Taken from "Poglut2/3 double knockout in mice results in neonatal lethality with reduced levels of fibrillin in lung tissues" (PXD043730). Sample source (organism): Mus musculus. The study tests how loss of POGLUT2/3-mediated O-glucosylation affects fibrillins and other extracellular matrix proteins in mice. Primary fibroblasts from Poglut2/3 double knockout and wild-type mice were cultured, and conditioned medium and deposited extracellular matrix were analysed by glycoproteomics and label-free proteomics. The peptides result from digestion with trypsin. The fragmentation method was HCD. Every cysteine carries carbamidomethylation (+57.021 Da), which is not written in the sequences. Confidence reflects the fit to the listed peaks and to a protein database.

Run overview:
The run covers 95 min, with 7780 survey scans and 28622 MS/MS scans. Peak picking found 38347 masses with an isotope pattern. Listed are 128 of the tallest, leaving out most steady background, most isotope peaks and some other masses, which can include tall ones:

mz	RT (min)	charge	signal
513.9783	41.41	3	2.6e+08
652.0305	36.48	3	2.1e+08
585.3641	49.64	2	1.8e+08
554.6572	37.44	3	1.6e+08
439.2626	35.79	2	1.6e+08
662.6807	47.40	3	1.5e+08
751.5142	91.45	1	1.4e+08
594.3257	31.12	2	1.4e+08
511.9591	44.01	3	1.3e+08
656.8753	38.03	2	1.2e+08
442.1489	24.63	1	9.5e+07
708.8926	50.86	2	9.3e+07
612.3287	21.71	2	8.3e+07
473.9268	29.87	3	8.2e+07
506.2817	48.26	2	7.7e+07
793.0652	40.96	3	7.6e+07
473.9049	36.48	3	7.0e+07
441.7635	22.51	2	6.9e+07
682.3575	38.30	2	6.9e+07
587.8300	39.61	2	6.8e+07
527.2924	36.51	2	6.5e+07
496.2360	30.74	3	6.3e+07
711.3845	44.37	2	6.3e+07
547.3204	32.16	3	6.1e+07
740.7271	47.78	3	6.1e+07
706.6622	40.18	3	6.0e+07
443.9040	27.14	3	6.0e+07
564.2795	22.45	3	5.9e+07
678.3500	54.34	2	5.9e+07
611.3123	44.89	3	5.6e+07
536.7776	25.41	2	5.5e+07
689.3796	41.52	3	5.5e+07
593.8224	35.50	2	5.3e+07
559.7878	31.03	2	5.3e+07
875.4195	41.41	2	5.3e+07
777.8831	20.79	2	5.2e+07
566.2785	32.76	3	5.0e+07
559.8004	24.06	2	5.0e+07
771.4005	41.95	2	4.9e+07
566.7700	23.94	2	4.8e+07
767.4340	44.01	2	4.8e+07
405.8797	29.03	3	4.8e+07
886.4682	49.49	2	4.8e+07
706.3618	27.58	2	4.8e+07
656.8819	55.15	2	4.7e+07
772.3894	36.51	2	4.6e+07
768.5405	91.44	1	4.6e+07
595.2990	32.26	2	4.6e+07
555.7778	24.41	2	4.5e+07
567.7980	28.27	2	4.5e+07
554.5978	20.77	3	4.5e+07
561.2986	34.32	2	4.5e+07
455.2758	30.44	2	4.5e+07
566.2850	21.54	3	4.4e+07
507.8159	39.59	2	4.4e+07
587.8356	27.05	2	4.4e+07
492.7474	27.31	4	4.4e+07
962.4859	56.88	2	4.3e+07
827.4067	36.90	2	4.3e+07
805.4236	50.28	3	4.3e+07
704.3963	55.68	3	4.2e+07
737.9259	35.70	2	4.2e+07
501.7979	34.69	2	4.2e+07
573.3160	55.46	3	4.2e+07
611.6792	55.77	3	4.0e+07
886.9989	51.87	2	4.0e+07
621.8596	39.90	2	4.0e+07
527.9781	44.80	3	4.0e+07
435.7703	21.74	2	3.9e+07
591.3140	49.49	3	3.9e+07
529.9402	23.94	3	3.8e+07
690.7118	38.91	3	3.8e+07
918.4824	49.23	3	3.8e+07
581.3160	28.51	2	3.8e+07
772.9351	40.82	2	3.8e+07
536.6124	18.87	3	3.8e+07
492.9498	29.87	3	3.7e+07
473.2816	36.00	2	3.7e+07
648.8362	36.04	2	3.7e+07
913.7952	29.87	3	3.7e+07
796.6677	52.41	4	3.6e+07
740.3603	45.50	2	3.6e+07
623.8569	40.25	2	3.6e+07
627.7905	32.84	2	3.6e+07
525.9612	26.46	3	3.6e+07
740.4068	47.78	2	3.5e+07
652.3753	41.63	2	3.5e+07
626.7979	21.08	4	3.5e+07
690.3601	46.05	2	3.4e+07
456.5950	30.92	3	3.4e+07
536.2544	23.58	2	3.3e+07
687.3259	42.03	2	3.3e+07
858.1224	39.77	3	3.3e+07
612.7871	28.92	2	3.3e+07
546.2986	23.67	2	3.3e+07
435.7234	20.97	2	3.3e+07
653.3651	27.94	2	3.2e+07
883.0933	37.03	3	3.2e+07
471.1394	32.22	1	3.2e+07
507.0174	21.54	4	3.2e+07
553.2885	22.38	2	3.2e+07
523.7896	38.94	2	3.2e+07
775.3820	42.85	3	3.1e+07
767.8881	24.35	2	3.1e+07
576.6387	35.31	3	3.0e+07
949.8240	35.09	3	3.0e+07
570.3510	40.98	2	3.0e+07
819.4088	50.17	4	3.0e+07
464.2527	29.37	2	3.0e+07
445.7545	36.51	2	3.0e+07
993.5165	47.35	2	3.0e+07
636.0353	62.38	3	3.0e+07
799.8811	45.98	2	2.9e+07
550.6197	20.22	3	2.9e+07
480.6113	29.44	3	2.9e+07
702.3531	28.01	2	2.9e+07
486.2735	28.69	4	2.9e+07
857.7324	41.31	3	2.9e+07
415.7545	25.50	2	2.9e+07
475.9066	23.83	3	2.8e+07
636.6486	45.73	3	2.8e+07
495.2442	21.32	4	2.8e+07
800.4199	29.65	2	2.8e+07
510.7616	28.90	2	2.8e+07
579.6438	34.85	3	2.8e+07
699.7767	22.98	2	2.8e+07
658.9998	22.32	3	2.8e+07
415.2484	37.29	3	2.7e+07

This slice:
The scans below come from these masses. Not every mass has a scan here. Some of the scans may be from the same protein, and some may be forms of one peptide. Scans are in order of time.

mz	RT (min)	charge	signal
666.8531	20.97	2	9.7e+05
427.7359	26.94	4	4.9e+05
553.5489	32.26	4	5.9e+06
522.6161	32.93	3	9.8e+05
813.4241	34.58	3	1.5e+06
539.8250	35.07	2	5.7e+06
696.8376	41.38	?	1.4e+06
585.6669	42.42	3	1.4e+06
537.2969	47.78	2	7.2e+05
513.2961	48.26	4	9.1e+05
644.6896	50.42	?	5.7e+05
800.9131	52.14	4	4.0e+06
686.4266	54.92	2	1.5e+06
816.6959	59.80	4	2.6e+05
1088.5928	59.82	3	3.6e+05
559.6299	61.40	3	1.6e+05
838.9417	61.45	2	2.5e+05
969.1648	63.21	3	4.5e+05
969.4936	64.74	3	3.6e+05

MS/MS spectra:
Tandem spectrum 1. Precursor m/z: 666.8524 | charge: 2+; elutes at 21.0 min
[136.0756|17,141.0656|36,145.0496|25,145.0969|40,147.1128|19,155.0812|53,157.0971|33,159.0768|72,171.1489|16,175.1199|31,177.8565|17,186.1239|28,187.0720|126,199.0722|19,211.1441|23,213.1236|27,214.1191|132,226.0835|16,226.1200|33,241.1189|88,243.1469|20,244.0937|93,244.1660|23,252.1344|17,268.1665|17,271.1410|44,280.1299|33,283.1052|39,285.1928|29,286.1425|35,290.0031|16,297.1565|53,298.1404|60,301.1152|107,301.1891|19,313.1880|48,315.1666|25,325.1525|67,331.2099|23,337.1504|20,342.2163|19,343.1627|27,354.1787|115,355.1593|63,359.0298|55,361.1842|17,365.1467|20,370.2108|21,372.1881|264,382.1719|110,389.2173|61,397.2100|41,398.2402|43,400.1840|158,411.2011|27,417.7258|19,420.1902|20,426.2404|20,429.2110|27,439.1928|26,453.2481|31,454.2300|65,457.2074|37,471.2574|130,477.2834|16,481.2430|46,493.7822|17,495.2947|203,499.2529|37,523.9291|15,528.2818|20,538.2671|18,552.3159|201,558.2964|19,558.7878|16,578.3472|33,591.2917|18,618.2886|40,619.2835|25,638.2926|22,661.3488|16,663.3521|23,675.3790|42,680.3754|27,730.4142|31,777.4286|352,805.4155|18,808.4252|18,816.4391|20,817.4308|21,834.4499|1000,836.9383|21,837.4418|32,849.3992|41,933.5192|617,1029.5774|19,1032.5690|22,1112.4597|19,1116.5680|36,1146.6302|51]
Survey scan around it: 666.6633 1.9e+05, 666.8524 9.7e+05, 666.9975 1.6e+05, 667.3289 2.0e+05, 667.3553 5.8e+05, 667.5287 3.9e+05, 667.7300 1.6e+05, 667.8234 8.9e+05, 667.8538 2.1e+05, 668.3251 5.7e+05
Sequences that fit:
- GEGGVVGPQGPPGPK - confident
Annotated peaks: {"147.1128": "y1+", "155.0812": "internal GP", "157.0971": "internal GV", "159.0768": "a2+", "187.0720": "b2+", "214.1191": "internal GGV", "226.0835": "b3-H2O+", "226.1200": "internal PQ", "244.0937": "b3+", "244.1660": "y2+", "252.1344": "internal GPP", "283.1052": "b4-H2O+", "301.1152": "b4+", "301.1891": "y3+", "313.1880": "internal GGVV", "343.1627": "internal EGGV", "372.1881": "a5+", "382.1719": "b5-H2O+", "389.2173": "y8++", "398.2402": "y4+", "400.1840": "b5+", "417.7258": "y9++", "471.2574": "a6+", "481.2430": "b6-H2O+", "495.2947": "y5+", "499.2529": "b6+", "538.2671": "b7-H2O+", "552.3159": "y6+", "663.3521": "y7-NH3+", "680.3754": "y7+", "777.4286": "y8+", "817.4308": "y9-NH3+", "834.4499": "y9+", "933.5192": "y10+", "1146.6302": "y13+"}

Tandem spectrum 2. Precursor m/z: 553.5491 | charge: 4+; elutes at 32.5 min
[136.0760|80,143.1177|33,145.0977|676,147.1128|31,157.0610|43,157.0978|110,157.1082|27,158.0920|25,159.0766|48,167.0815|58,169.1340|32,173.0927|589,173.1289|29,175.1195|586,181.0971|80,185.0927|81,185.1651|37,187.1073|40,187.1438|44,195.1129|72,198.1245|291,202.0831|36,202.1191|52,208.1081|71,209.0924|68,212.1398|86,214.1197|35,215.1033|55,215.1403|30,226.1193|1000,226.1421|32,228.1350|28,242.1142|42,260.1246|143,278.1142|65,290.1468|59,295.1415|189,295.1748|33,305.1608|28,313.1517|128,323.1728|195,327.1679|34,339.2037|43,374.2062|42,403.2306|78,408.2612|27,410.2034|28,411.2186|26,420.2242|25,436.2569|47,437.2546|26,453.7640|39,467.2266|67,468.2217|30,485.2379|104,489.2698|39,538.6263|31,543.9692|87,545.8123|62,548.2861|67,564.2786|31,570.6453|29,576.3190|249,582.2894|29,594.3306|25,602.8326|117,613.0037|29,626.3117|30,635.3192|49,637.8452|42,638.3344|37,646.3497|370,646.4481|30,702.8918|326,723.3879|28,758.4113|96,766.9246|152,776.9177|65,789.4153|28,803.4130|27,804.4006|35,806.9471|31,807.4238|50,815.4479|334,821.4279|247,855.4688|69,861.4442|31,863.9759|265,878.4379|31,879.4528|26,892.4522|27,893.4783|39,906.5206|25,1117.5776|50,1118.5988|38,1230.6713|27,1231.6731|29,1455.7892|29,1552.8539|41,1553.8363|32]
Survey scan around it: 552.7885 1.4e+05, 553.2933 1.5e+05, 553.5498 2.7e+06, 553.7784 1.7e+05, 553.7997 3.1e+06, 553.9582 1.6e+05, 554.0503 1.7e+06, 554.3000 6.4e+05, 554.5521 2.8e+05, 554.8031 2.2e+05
Sequences that fit:
- TASPQPPQLSNLRPPSHIDR - confident
Annotated peaks: {"145.0977": "a2+", "157.0978": "internal SP-CO", "157.1082": "y1-H2O+", "158.0920": "y1-NH3+", "159.0766": "internal AS", "167.0815": "internal SP-H2O", "173.0927": "b2+", "175.1195": "y1+", "185.0927": "internal SP", "195.1129": "internal PP", "198.1245": "internal PQ-CO", "202.0831": "internal SN", "202.1191": "y3++", "226.1193": "internal PQ", "228.1350": "internal NL", "242.1142": "b3-H2O+", "260.1246": "b3+", "290.1468": "y2+", "295.1415": "internal SPQ-H2O", "305.1608": "y5-H2O++", "313.1517": "internal SPQ", "323.1728": "internal PQP", "339.2037": "internal PQL", "403.2306": "y3+", "410.2034": "internal SPQP", "411.2186": "y7++", "420.2242": "internal PQPP", "436.2569": "internal PPQL", "467.2266": "b5-H2O+", "485.2379": "b5+", "489.2698": "y8++", "543.9692": "y14+++", "545.8123": "y9++", "548.2861": "internal PQPPQ", "564.2786": "b6-H2O+", "576.3190": "y15+++", "582.2894": "b6+", "602.8326": "y10++", "646.3497": "y11++", "702.8918": "y12++", "758.4113": "y13-NH3++", "766.9246": "y13++", "803.4130": "y7-H2O+", "804.4006": "y7-NH3+", "815.4479": "y14++", "821.4279": "y7+", "855.4688": "y15-NH3++", "863.9759": "y15++"}

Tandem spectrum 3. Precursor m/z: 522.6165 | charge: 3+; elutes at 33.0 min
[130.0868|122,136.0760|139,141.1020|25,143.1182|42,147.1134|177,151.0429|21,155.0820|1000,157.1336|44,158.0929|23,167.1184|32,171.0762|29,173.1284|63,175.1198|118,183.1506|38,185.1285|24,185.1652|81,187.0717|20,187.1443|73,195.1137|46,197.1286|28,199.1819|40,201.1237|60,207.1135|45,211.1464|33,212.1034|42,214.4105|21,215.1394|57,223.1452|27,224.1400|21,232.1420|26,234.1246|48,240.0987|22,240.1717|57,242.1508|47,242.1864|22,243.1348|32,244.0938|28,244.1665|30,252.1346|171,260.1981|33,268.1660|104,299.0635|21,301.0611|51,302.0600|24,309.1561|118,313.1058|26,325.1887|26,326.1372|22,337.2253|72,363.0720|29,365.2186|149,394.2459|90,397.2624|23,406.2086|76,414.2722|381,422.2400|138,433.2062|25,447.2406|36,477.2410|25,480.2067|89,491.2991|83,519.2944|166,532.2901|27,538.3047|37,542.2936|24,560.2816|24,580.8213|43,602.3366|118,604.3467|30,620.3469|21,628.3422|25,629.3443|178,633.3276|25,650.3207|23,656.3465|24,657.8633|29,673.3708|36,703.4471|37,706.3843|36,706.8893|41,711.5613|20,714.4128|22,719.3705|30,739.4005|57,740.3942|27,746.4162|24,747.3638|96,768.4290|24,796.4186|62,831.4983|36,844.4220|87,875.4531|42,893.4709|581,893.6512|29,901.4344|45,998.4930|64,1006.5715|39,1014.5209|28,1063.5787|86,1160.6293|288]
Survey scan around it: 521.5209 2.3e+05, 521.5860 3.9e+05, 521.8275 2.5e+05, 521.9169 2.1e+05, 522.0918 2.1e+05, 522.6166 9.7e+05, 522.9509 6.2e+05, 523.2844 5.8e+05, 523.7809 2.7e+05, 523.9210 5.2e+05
Sequences that fit:
- GPPGPPGLPGHGMPGIK - confident
Annotated peaks: {"130.0868": "y1-NH3+", "147.1134": "y1+", "155.0820": "b2+", "167.1184": "internal PP-CO", "183.1506": "internal LP-CO", "195.1137": "internal PP", "211.1464": "internal LP", "224.1400": "a3+", "234.1246": "b3-H2O+", "242.1864": "y2-H2O+", "252.1346": "b3+", "260.1981": "y2+", "268.1660": "internal PGL", "309.1561": "b4+", "325.1887": "internal GLPG", "365.2186": "internal PPGL", "406.2086": "b5+", "414.2722": "y4+", "422.2400": "internal PGLPG", "447.2406": "y9++", "480.2067": "internal PGHGM", "519.2944": "internal PGPPGL", "532.2901": "y11++", "560.2816": "b7+", "580.8213": "y12++", "602.3366": "y6+", "629.3443": "y13++", "657.8633": "y14++", "673.3708": "b8+", "706.3843": "y15++", "706.8893": "y15++ 13C", "739.4005": "y7+", "796.4186": "y8+", "893.4709": "y9+", "1063.5787": "y11+", "1160.6293": "y12+"}

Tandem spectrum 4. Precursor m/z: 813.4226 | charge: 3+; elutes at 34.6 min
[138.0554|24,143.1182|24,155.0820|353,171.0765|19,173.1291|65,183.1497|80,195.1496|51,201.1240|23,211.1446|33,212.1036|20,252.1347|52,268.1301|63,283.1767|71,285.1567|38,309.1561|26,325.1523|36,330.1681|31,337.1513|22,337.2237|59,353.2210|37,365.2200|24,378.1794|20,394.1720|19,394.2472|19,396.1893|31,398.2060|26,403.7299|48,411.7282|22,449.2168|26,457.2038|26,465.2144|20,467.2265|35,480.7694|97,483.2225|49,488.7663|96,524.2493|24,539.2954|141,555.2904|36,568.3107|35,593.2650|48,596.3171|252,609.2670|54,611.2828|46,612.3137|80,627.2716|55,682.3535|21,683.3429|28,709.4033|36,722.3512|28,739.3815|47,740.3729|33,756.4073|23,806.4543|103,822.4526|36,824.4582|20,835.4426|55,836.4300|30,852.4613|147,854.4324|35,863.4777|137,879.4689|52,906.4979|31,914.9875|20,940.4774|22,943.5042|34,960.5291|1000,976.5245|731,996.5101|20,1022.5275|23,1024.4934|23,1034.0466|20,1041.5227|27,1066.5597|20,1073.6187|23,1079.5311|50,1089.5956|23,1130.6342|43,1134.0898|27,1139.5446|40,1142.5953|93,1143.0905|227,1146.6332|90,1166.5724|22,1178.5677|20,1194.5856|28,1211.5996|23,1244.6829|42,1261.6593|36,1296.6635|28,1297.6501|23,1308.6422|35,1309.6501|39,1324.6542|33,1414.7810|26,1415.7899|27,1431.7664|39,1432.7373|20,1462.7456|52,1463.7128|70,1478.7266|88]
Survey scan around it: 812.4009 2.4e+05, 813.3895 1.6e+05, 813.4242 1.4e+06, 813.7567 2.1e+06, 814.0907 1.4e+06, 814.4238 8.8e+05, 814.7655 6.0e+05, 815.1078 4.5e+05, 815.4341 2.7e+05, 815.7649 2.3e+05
Sequences that fit: none found

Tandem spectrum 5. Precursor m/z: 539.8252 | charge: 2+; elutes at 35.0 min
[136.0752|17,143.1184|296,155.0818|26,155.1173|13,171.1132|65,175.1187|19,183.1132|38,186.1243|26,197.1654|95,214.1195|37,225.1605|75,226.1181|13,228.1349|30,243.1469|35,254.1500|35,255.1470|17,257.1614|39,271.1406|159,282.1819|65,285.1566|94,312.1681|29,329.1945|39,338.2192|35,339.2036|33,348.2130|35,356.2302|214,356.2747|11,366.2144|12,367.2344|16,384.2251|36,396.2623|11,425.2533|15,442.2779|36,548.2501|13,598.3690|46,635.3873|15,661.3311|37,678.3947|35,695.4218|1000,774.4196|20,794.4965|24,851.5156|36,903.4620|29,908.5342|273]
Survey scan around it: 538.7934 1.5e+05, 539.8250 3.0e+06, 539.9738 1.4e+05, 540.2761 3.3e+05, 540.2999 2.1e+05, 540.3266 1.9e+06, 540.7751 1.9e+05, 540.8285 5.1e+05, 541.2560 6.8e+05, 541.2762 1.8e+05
Sequences that fit:
- GIGGVPGVLGPR - confident
Annotated peaks: {"143.1184": "a2+", "155.0818": "internal PG", "171.1132": "b2+", "175.1187": "y1+", "214.1195": "internal GGV", "228.1349": "b3+", "254.1500": "internal GVP", "255.1470": "y2-NH3+", "257.1614": "a4+", "285.1566": "b4+", "312.1681": "y3-NH3+", "329.1945": "y3+", "348.2130": "y7++", "356.2302": "a5+", "366.2144": "b5-H2O+", "367.2344": "internal PGVL", "384.2251": "b5+", "425.2533": "y4-NH3+", "442.2779": "y4+", "598.3690": "y6+", "678.3947": "y7-NH3+", "695.4218": "y7+", "794.4965": "y8+", "851.5156": "y9+", "908.5342": "y10+"}

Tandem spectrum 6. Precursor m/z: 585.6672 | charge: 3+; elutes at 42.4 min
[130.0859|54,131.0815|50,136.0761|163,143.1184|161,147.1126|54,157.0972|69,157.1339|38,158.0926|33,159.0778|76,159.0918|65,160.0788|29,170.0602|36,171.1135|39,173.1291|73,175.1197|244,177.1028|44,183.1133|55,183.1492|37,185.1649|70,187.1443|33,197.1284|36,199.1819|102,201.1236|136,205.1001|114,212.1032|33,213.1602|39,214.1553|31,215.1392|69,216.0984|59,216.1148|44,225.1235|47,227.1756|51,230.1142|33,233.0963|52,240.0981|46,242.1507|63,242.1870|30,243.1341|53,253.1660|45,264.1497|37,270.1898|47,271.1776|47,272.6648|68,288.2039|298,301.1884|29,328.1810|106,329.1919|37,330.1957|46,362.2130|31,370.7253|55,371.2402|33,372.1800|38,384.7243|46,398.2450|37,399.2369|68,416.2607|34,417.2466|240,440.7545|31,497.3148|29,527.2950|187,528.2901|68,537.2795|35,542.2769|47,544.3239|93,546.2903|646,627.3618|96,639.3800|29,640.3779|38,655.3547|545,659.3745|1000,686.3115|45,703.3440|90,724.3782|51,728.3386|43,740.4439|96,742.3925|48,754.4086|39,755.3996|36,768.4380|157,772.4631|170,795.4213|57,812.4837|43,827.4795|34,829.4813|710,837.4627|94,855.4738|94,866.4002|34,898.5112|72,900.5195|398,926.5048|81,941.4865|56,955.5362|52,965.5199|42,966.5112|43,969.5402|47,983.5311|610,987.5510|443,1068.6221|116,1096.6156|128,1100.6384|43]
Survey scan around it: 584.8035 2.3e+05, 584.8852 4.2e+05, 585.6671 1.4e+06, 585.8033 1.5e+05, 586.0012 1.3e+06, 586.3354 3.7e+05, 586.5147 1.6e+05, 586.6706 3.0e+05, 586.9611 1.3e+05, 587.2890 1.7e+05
Sequences that fit:
- IREQQLSAGIIEELR - confident
Annotated peaks: {"131.0815": "internal SA-CO", "143.1184": "internal GI-CO", "158.0926": "y1-NH3+", "159.0778": "internal SA", "171.1135": "internal GI", "173.1291": "internal LS-CO", "175.1197": "y1+", "183.1133": "internal LS-H2O", "199.1819": "internal II-CO", "201.1236": "internal LS", "214.1553": "internal QL-CO", "215.1392": "internal IE-CO", "216.0984": "internal SAG", "225.1235": "internal IE-H2O", "227.1756": "internal II", "242.1507": "internal QL", "243.1341": "internal IE", "253.1660": "b2-NH3+", "264.1497": "b4++", "271.1776": "y2-NH3+", "288.2039": "y2+", "328.1810": "b5++", "371.2402": "a3+", "372.1800": "internal IEE", "384.7243": "b6++", "399.2369": "b3+", "417.2466": "y3+", "527.2950": "b4+", "546.2903": "y4+", "627.3618": "a5+", "655.3547": "b5+", "659.3745": "y5+", "740.4439": "a6+", "768.4380": "b6+", "772.4631": "y6+", "827.4795": "a7+", "829.4813": "y7+", "837.4627": "b7-H2O+", "855.4738": "b7+", "898.5112": "a8+", "900.5195": "y8+", "926.5048": "b8+", "955.5362": "a9+", "965.5199": "b9-H2O+", "966.5112": "b9-NH3+", "969.5402": "y9-H2O+", "983.5311": "b9+", "987.5510": "y9+", "1068.6221": "a10+", "1096.6156": "b10+", "1100.6384": "y10+"}

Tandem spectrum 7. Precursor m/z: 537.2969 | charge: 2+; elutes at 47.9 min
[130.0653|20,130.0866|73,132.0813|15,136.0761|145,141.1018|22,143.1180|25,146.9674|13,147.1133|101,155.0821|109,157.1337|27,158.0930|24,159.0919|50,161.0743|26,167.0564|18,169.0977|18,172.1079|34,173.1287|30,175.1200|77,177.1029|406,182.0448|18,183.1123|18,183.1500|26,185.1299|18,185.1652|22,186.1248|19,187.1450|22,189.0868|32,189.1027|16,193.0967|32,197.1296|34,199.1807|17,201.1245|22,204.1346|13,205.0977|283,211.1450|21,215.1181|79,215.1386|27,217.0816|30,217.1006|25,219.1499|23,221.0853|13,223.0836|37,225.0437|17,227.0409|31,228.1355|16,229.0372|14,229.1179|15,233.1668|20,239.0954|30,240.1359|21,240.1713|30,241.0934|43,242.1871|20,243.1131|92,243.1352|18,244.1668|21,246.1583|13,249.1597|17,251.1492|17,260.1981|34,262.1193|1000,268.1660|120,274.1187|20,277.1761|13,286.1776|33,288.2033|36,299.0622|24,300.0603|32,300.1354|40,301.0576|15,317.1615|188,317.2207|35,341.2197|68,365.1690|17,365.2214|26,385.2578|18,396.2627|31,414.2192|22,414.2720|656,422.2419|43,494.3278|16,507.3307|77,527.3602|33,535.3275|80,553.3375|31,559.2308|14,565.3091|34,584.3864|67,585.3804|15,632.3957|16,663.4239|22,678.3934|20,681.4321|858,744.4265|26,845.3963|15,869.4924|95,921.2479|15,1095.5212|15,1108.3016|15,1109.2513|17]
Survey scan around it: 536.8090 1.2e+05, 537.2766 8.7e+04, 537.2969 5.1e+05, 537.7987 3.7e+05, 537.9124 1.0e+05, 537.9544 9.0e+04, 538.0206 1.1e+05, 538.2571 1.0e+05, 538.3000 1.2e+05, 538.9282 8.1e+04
Sequences that fit:
- GFGMPGLPGLK - confident
Annotated peaks: {"130.0866": "y1-NH3+", "147.1133": "y1+", "155.0821": "internal PG", "177.1029": "a2+", "183.1500": "internal LP-CO", "205.0977": "b2+", "211.1450": "internal LP", "242.1871": "y2-H2O+", "260.1981": "y2+", "262.1193": "b3+", "268.1660": "internal PGL", "317.2207": "y3+", "341.2197": "y7++", "365.2214": "internal PGLP", "396.2627": "y4-H2O+", "414.2720": "y4+", "422.2419": "internal PGLPG", "527.3602": "y5+", "535.3275": "internal PGLPGL", "681.4321": "y7+", "869.4924": "y9+"}

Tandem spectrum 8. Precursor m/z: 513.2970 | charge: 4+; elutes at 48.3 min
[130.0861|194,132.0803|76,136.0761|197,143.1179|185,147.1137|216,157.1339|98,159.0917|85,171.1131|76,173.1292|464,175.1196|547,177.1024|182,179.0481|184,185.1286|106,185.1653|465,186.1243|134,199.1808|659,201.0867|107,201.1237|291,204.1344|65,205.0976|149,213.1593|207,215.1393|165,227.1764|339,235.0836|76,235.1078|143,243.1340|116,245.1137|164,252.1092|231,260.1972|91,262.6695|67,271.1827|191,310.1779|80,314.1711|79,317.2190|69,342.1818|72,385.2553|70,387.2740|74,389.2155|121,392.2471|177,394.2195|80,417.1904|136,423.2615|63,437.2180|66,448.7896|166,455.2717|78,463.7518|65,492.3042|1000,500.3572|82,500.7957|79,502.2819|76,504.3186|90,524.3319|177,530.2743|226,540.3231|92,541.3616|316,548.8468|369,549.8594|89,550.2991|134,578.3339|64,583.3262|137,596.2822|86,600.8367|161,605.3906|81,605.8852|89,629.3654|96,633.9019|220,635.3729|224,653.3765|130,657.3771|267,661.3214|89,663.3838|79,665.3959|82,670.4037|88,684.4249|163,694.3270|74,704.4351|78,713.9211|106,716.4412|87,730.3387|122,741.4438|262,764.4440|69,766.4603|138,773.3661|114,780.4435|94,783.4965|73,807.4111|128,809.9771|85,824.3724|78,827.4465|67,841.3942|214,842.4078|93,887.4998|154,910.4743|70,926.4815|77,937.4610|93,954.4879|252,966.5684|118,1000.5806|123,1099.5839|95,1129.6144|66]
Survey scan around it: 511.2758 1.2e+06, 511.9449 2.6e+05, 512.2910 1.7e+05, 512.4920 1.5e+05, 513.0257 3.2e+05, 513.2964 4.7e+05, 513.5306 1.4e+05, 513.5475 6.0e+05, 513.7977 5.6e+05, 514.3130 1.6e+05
Sequences that fit:
- FGLNHNTGLISILEPIRR - confident
Annotated peaks: {"175.1196": "y1+", "177.1024": "a2+", "205.0976": "b2+", "262.6695": "y4-NH3++", "271.1827": "y4++", "392.2471": "y6++", "448.7896": "y7++", "492.3042": "y8++", "524.3319": "y4-NH3+", "540.3231": "y14+++", "541.3616": "y4+", "548.8468": "y9++", "578.3339": "y15+++", "605.3906": "y10++", "633.9019": "y11++", "653.3765": "y5-NH3+", "670.4037": "y5+", "684.4249": "y12++", "741.4438": "y13++", "766.4603": "y6-NH3+", "783.4965": "y6+", "809.9771": "y14++", "824.3724": "b8-NH3+", "841.3942": "b8+", "937.4610": "b9-NH3+", "954.4879": "b9+", "966.5684": "y8-NH3+"}

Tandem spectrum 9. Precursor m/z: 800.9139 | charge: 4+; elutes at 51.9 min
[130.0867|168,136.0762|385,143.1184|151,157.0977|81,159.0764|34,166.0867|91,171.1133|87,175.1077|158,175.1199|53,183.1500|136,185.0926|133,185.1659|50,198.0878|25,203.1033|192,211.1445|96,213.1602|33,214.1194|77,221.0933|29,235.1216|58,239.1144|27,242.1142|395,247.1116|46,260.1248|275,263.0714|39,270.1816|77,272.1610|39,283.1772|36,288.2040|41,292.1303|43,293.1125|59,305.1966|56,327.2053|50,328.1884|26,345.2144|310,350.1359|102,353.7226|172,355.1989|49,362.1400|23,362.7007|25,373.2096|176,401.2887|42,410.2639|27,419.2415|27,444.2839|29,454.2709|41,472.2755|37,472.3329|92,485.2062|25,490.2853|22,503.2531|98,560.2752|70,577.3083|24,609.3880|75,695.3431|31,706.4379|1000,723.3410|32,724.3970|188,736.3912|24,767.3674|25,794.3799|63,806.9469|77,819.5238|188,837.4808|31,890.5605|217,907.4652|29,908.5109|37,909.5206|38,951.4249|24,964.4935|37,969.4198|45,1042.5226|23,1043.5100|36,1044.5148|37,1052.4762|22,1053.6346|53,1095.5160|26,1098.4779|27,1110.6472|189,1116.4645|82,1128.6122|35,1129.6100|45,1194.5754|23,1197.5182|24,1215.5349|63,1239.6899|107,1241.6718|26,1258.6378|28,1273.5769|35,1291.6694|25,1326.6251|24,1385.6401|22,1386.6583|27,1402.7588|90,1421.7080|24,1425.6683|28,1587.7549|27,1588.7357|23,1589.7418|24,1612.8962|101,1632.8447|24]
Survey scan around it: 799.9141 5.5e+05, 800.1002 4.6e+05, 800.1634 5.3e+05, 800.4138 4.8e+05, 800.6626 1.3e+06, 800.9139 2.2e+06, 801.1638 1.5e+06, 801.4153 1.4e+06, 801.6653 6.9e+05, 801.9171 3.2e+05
Sequences that fit: no reliable match
Part of the spectrum fits: TTGIVM(+15.99)DSGDGVTHTVPIYEGYALPHAILR, charge 4, m/z 800.66; its peaks: y1+ 175.1199, b2+ 203.1033, b3+ 260.1248, y2+ 288.2040, b4+ 373.2096, y3+ 401.2887, b5+ 472.2755, y6+ 706.4379, y7+ 819.5238, y8+ 890.5605, y10+ 1110.6472, y11+ 1239.6899

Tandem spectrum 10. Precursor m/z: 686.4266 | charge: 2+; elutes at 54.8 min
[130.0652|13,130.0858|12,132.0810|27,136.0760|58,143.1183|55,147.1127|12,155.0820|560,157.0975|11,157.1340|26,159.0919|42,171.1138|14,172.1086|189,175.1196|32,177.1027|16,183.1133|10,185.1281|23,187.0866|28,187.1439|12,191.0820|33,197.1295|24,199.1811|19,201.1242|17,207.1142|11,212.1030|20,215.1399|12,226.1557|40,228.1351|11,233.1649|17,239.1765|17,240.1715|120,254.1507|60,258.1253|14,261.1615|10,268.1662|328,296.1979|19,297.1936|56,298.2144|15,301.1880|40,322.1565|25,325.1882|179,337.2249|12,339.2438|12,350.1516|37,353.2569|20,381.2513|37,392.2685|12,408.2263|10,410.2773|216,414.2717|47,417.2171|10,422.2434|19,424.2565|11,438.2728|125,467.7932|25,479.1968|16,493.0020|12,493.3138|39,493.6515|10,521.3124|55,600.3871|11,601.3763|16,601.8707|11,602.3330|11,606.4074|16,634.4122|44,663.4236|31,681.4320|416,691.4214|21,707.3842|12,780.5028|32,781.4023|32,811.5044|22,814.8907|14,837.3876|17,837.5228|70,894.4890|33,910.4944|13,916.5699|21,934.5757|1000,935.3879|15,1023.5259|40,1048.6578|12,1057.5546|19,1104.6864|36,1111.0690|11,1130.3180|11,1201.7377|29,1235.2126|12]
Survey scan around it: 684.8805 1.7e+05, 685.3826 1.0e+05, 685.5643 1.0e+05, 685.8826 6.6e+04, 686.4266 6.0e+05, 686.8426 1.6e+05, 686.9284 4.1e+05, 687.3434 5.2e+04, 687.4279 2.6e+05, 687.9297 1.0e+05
Sequences that fit:
- GLPGLPGVPGLLGPK - confident
Annotated peaks: {"130.0858": "y1-NH3+", "143.1183": "a2+", "147.1127": "y1+", "155.0820": "internal PG", "157.0975": "internal GV", "171.1138": "b2+", "197.1295": "internal VP", "226.1557": "y2-H2O+", "240.1715": "a3+", "254.1507": "internal PGV", "268.1662": "b3+", "297.1936": "a4+", "301.1880": "y3+", "325.1882": "b4+", "381.2513": "internal LPGL", "408.2263": "internal PGVPG", "410.2773": "a5+", "414.2717": "y4+", "422.2434": "internal PGLPG", "438.2728": "b5+", "467.7932": "y10++", "521.3124": "internal PGLPGV", "601.3763": "y13++", "663.4236": "a8+", "681.4320": "y7+", "691.4214": "b8+", "780.5028": "y8+", "837.5228": "y9+", "934.5757": "y10+", "1104.6864": "y12+", "1201.7377": "y13+"}
Likely co-fragmented peptide: YWEIFPNTFR, charge 2, m/z 686.84; its peaks: y1+ 175.1196, b2+ 350.1516, b3+ 479.1968, y6+ 781.4023, y7+ 894.4890, y8+ 1023.5259

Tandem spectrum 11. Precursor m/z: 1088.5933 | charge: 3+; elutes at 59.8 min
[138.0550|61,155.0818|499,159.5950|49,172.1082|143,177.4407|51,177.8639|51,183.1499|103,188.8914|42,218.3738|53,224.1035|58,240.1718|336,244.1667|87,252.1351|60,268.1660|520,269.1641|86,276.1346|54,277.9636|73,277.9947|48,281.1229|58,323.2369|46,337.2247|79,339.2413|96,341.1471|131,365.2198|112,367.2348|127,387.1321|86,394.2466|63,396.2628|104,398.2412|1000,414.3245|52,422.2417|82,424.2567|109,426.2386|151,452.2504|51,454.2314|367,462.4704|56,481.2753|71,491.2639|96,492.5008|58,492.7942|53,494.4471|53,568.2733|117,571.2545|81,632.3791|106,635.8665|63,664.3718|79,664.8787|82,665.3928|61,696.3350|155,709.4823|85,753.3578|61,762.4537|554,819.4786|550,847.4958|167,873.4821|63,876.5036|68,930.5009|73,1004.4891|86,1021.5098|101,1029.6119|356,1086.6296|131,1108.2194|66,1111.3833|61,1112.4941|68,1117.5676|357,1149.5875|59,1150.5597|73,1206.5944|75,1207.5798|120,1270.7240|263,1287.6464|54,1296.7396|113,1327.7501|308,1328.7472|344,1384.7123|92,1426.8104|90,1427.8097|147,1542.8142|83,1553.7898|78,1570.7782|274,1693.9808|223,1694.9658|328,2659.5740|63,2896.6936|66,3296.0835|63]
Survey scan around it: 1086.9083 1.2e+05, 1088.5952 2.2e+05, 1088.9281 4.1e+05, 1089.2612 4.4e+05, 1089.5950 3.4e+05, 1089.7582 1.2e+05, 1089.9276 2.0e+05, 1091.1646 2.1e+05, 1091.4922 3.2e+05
Sequences that fit:
- GEPGIPGDQGLQGPPGIPGIVGPSGPIGPPGIPGPK - fairly confident
Annotated peaks: {"155.0818": "internal PG", "244.1667": "y2+", "252.1351": "internal GPP", "268.1660": "internal PGI", "341.1471": "b4+", "365.2198": "internal PGIP", "367.2348": "internal PGIV", "398.2412": "y4+", "422.2417": "internal PGIPG", "424.2567": "internal PGIVG", "426.2386": "a5+", "452.2504": "internal PSGPI", "454.2314": "b5+", "568.2733": "internal PGDQGL", "635.8665": "y14++", "664.3718": "y15++", "664.8787": "y15++ 13C", "665.3928": "y7+", "762.4537": "y8+", "819.4786": "y9+", "847.4958": "y19++", "1021.5098": "b11+", "1029.6119": "y11+", "1086.6296": "y12+", "1206.5944": "b13+", "1270.7240": "y14+", "1327.7501": "y15+", "1328.7472": "y29++", "1426.8104": "y16+", "1427.8097": "y16+ 13C", "1553.7898": "b17-NH3+", "1570.7782": "b17+", "1693.9808": "y19+"}

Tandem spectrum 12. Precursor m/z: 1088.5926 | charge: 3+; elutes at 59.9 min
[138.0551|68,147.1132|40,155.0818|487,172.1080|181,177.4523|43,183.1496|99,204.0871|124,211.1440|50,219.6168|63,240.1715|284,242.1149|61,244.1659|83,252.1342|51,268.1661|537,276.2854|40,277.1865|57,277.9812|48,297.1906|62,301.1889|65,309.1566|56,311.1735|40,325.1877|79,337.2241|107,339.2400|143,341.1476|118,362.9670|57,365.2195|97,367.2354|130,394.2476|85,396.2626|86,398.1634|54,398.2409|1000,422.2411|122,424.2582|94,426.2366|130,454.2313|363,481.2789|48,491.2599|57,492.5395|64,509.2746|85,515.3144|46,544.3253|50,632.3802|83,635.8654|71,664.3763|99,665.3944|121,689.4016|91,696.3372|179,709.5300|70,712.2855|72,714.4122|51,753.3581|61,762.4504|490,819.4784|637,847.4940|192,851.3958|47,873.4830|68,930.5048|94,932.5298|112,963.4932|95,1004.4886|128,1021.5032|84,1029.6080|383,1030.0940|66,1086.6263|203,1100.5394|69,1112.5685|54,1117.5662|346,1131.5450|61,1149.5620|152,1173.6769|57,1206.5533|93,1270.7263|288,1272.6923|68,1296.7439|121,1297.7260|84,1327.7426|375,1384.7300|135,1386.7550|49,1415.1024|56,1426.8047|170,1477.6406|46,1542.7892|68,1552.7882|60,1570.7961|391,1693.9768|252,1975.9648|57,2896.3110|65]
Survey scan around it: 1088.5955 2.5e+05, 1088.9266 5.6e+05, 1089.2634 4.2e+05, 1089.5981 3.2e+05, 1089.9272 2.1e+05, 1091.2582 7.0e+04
Same precursor as scan 11 and at about the same time. Recurring here: that scan's y12+, y14+, y14++, y15+, y15++, y16+, y19+ and y19++.
Sequences that fit:
- GEPGIPGDQGLQGPPGIPGIVGPSGPIGPPGIPGPK - confident
Annotated peaks: {"147.1132": "y1+", "155.0818": "internal PG", "183.1496": "internal IP-CO", "211.1440": "internal IP", "242.1149": "internal GPS", "244.1659": "y2+", "252.1342": "internal GPP", "268.1661": "internal PGI", "301.1889": "y3+", "309.1566": "internal GPPG", "325.1877": "internal GIPG", "341.1476": "b4+", "365.2195": "internal PGIP", "367.2354": "internal PGIV", "398.2409": "y4+", "422.2411": "internal PGIPG", "424.2582": "internal PGIVG", "426.2366": "a5+", "454.2313": "b5+", "509.2746": "internal PSGPIG", "515.3144": "y11++", "635.8654": "y14++", "664.3763": "y15++", "665.3944": "y7+", "762.4504": "y8+", "819.4784": "y9+", "847.4940": "y19++", "851.3958": "b9+", "932.5298": "y21++", "1004.4886": "b11-NH3+", "1021.5032": "b11+", "1029.6080": "y11+", "1086.6263": "y12+", "1131.5450": "b12-H2O+", "1149.5620": "b12+", "1173.6769": "y13+", "1270.7263": "y14+", "1327.7426": "y15+", "1426.8047": "y16+", "1552.7882": "b17-H2O+", "1570.7961": "b17+", "1693.9768": "y19+"}

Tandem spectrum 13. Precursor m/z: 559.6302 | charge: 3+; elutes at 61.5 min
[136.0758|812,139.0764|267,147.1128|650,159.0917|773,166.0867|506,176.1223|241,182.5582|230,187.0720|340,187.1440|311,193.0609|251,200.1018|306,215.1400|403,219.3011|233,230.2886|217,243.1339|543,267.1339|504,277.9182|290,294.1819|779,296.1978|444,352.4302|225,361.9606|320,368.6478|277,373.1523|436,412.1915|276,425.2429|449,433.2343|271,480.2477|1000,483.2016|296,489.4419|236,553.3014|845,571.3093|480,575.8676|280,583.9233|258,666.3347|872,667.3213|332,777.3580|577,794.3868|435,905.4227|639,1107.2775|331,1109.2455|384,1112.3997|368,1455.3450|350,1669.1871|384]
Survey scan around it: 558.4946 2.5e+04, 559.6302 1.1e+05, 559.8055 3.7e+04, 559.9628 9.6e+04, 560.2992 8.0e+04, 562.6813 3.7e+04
Sequences that fit:
- QSILELAQQWGEFK - fairly confident
Annotated peaks: {"147.1128": "y1+", "159.0917": "immonium W", "187.0720": "internal GE", "200.1018": "internal AQ", "215.1400": "internal LE-CO", "243.1339": "internal LE", "294.1819": "y2+", "373.1523": "internal WGE", "425.2429": "b4-NH3+", "480.2477": "y4+", "553.3014": "b5-H2O+", "571.3093": "b5+", "666.3347": "y5+", "777.3580": "y6-NH3+", "794.3868": "y6+", "905.4227": "y7-NH3+"}

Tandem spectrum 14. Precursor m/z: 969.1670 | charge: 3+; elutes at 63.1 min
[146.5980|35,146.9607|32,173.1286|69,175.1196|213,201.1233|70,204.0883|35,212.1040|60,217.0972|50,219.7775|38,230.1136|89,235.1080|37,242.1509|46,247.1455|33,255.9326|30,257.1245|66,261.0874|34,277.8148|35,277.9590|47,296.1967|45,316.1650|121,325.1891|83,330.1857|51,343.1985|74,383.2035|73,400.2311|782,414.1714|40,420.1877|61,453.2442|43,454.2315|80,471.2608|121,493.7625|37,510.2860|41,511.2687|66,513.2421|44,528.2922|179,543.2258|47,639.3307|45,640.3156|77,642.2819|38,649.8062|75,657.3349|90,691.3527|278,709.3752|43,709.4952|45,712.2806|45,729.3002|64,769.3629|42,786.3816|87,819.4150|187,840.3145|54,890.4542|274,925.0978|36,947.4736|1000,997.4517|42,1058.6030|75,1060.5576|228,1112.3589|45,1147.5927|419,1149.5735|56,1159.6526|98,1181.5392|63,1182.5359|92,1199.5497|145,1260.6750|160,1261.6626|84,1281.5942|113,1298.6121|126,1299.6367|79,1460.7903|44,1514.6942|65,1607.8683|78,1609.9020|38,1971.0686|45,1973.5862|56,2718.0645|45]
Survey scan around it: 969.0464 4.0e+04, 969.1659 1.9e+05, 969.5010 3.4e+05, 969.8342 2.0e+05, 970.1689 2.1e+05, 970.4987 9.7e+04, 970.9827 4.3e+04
Sequences that fit:
- QTIQWENNGQVFSLLSLGAQYQPQR - confident
Annotated peaks: {"173.1286": "internal SL-CO", "175.1196": "y1+", "201.1233": "internal SL", "212.1040": "b2-H2O+", "217.0972": "internal FS-H2O", "230.1136": "b2+", "235.1080": "internal FS", "242.1509": "internal IQ", "247.1455": "internal VF", "257.1245": "internal GAQ", "325.1891": "b3-H2O+", "343.1985": "b3+", "383.2035": "y3-NH3+", "400.2311": "y3+", "420.1877": "internal QYQ", "453.2442": "b4-H2O+", "454.2315": "b4-NH3+", "471.2608": "b4+", "511.2687": "y4-NH3+", "528.2922": "y4+", "639.3307": "b5-H2O+", "640.3156": "b5-NH3+", "657.3349": "b5+", "691.3527": "y5+", "769.3629": "b6-NH3+", "786.3816": "b6+", "819.4150": "y6+", "890.4542": "y7+", "947.4736": "y8+", "997.4517": "b8-NH3+", "1060.5576": "y9+", "1147.5927": "y10+", "1181.5392": "b10-H2O+", "1182.5359": "b10-NH3+", "1199.5497": "b10+", "1260.6750": "y11+", "1281.5942": "b11-NH3+", "1298.6121": "b11+", "1460.7903": "y13+", "1514.6942": "b13-H2O+", "1607.8683": "y14+"}

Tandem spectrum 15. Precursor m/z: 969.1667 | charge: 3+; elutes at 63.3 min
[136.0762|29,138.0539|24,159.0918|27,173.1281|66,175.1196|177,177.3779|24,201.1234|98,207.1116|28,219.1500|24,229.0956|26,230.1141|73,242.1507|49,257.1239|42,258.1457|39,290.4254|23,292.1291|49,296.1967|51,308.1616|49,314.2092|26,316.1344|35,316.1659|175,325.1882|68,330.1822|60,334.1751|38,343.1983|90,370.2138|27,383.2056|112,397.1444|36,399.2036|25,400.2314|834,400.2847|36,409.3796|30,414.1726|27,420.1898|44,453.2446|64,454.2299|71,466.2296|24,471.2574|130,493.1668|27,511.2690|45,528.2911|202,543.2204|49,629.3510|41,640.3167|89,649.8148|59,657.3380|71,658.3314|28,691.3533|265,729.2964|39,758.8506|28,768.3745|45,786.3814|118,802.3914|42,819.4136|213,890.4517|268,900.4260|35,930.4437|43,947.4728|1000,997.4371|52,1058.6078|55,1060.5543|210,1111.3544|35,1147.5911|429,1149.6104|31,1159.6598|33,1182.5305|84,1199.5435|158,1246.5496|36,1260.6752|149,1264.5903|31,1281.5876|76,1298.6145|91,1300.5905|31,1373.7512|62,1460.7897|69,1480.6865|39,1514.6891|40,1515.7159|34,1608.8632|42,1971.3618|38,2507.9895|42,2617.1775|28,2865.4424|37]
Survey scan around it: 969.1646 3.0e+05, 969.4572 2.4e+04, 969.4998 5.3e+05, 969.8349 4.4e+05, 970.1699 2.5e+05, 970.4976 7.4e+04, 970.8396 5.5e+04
The same precursor as scan 14 and at about the same time. The peaks in common include scan 14's y5+, y6+, y7+, y8+, y9+, y10+, y11+ and y13+.
Sequences that fit:
- QTIQWENNGQVFSLLSLGAQYQPQR - confident
Annotated peaks: {"136.0762": "immonium Y", "159.0918": "immonium W", "173.1281": "internal SL-CO", "175.1196": "y1+", "201.1234": "internal SL", "229.0956": "internal NN", "230.1141": "b2+", "242.1507": "internal IQ", "257.1239": "internal GAQ", "258.1457": "internal SLG", "292.1291": "internal QY", "296.1967": "internal SLL-H2O", "314.2092": "internal SLL", "316.1659": "internal VFS-H2O", "325.1882": "b3-H2O+", "334.1751": "internal VFS", "343.1983": "b3+", "383.2056": "y3-NH3+", "400.2314": "y3+", "414.1726": "internal NNGQ", "420.1898": "internal QYQ", "453.2446": "b4-H2O+", "454.2299": "b4-NH3+", "471.2574": "b4+", "511.2690": "y4-NH3+", "528.2911": "y4+", "640.3167": "b5-NH3+", "657.3380": "b5+", "691.3533": "y5+", "768.3745": "b6-H2O+", "786.3814": "b6+", "802.3914": "y6-NH3+", "819.4136": "y6+", "890.4517": "y7+", "900.4260": "b7+", "930.4437": "y8-NH3+", "947.4728": "y8+", "997.4371": "b8-NH3+", "1060.5543": "y9+", "1147.5911": "y10+", "1182.5305": "b10-NH3+", "1199.5435": "b10+", "1260.6752": "y11+", "1281.5876": "b11-NH3+", "1298.6145": "b11+", "1373.7512": "y12+", "1460.7897": "y13+"}

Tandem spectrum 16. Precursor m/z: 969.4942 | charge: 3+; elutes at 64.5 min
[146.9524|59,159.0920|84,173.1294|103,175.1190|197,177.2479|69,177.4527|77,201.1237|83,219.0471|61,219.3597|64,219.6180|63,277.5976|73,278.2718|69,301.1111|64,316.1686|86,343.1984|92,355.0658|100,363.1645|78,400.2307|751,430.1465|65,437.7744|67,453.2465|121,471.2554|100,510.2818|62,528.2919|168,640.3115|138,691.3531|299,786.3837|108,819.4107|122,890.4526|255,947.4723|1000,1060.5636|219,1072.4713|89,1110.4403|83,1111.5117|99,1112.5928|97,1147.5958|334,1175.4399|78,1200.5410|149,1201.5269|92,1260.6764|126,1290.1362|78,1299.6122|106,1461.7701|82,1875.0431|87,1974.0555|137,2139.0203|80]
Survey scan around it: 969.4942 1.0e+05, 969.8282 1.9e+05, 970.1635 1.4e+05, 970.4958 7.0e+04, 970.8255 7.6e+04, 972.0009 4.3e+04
Relative to scan 14, the neutral mass is about 0.98 Da heavier. Shared peaks include that scan's y4+, y5+, y6+, y7+, y8+, y9+, y10+ and y11+. Shifted by that mass: that scan's b10+ to 1200.5410, b11+ to 1299.6122.
Sequences that fit:
- QTIQWENN(+0.98)GQVFSLLSLGAQYQPQR - fairly confident
- QTIQWEN(+0.98)NGQVFSLLSLGAQYQPQR - doubtful
Annotated peaks under the best match: {"159.0920": "immonium W", "173.1294": "internal SL-CO", "175.1190": "y1+", "201.1237": "internal SL", "343.1984": "b3+", "400.2307": "y3+", "453.2465": "b4-H2O+", "471.2554": "b4+", "510.2818": "y4-H2O+", "528.2919": "y4+", "640.3115": "b5-NH3+", "691.3531": "y5+", "786.3837": "b6+", "819.4107": "y6+", "890.4526": "y7+", "947.4723": "y8+", "1060.5636": "y9+", "1072.4713": "b9+", "1147.5958": "y10+", "1200.5410": "b10+", "1260.6764": "y11+", "1299.6122": "b11+"}

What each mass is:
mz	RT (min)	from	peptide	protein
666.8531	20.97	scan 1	GEGGVVGPQGPPGPK	Col8a1
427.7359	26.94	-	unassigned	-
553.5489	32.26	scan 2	TASPQPPQLSNLRPPSHIDR	Lox
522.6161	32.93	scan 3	GPPGPPGLPGHGMPGIK	Col8a1
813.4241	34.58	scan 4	unassigned	-
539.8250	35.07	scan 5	GIGGVPGVLGPR	Col8a1
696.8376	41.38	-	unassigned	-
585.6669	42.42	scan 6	IREQQLSAGIIEELR	Srpx2
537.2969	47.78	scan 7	GFGMPGLPGLK	Col8a1
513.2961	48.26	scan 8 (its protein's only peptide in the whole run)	FGLNHNTGLISILEPIRR	Fat1 (rests on one peptide)
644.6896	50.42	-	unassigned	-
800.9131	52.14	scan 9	unassigned	-
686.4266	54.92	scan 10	GLPGLPGVPGLLGPK	Col8a1
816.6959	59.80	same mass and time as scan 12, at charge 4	GEPGIPGDQGLQGPPGIPGIVGPSGPIGPPGIPGPK	Col8a1
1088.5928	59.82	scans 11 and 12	GEPGIPGDQGLQGPPGIPGIVGPSGPIGPPGIPGPK	Col8a1
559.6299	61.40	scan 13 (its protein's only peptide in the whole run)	QSILELAQQWGEFK	Bcat1 (rests on one peptide)
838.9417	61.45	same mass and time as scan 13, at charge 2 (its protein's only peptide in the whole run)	QSILELAQQWGEFK	Bcat1 (rests on one peptide)
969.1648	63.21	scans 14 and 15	QTIQWENNGQVFSLLSLGAQYQPQR	Lox
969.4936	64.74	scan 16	QTIQWENN(+0.98)GQVFSLLSLGAQYQPQR (site uncertain)	Lox

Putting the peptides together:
- Scans 1, 3, 5, 7, 10, 11 and 12: 6 peptides of Collagen alpha-1(VIII) chain (Col8a1, Q00780). These scans cover residues 131-147, 245-255, 364-375, 415-429 and 469-519 of its 744 residues.
- Scans 2, 14, 15 and 16: 2 peptides of Protein-lysine 6-oxidase (Lox, P28301). These scans cover residues 38-62 and 140-159 of its 411 residues.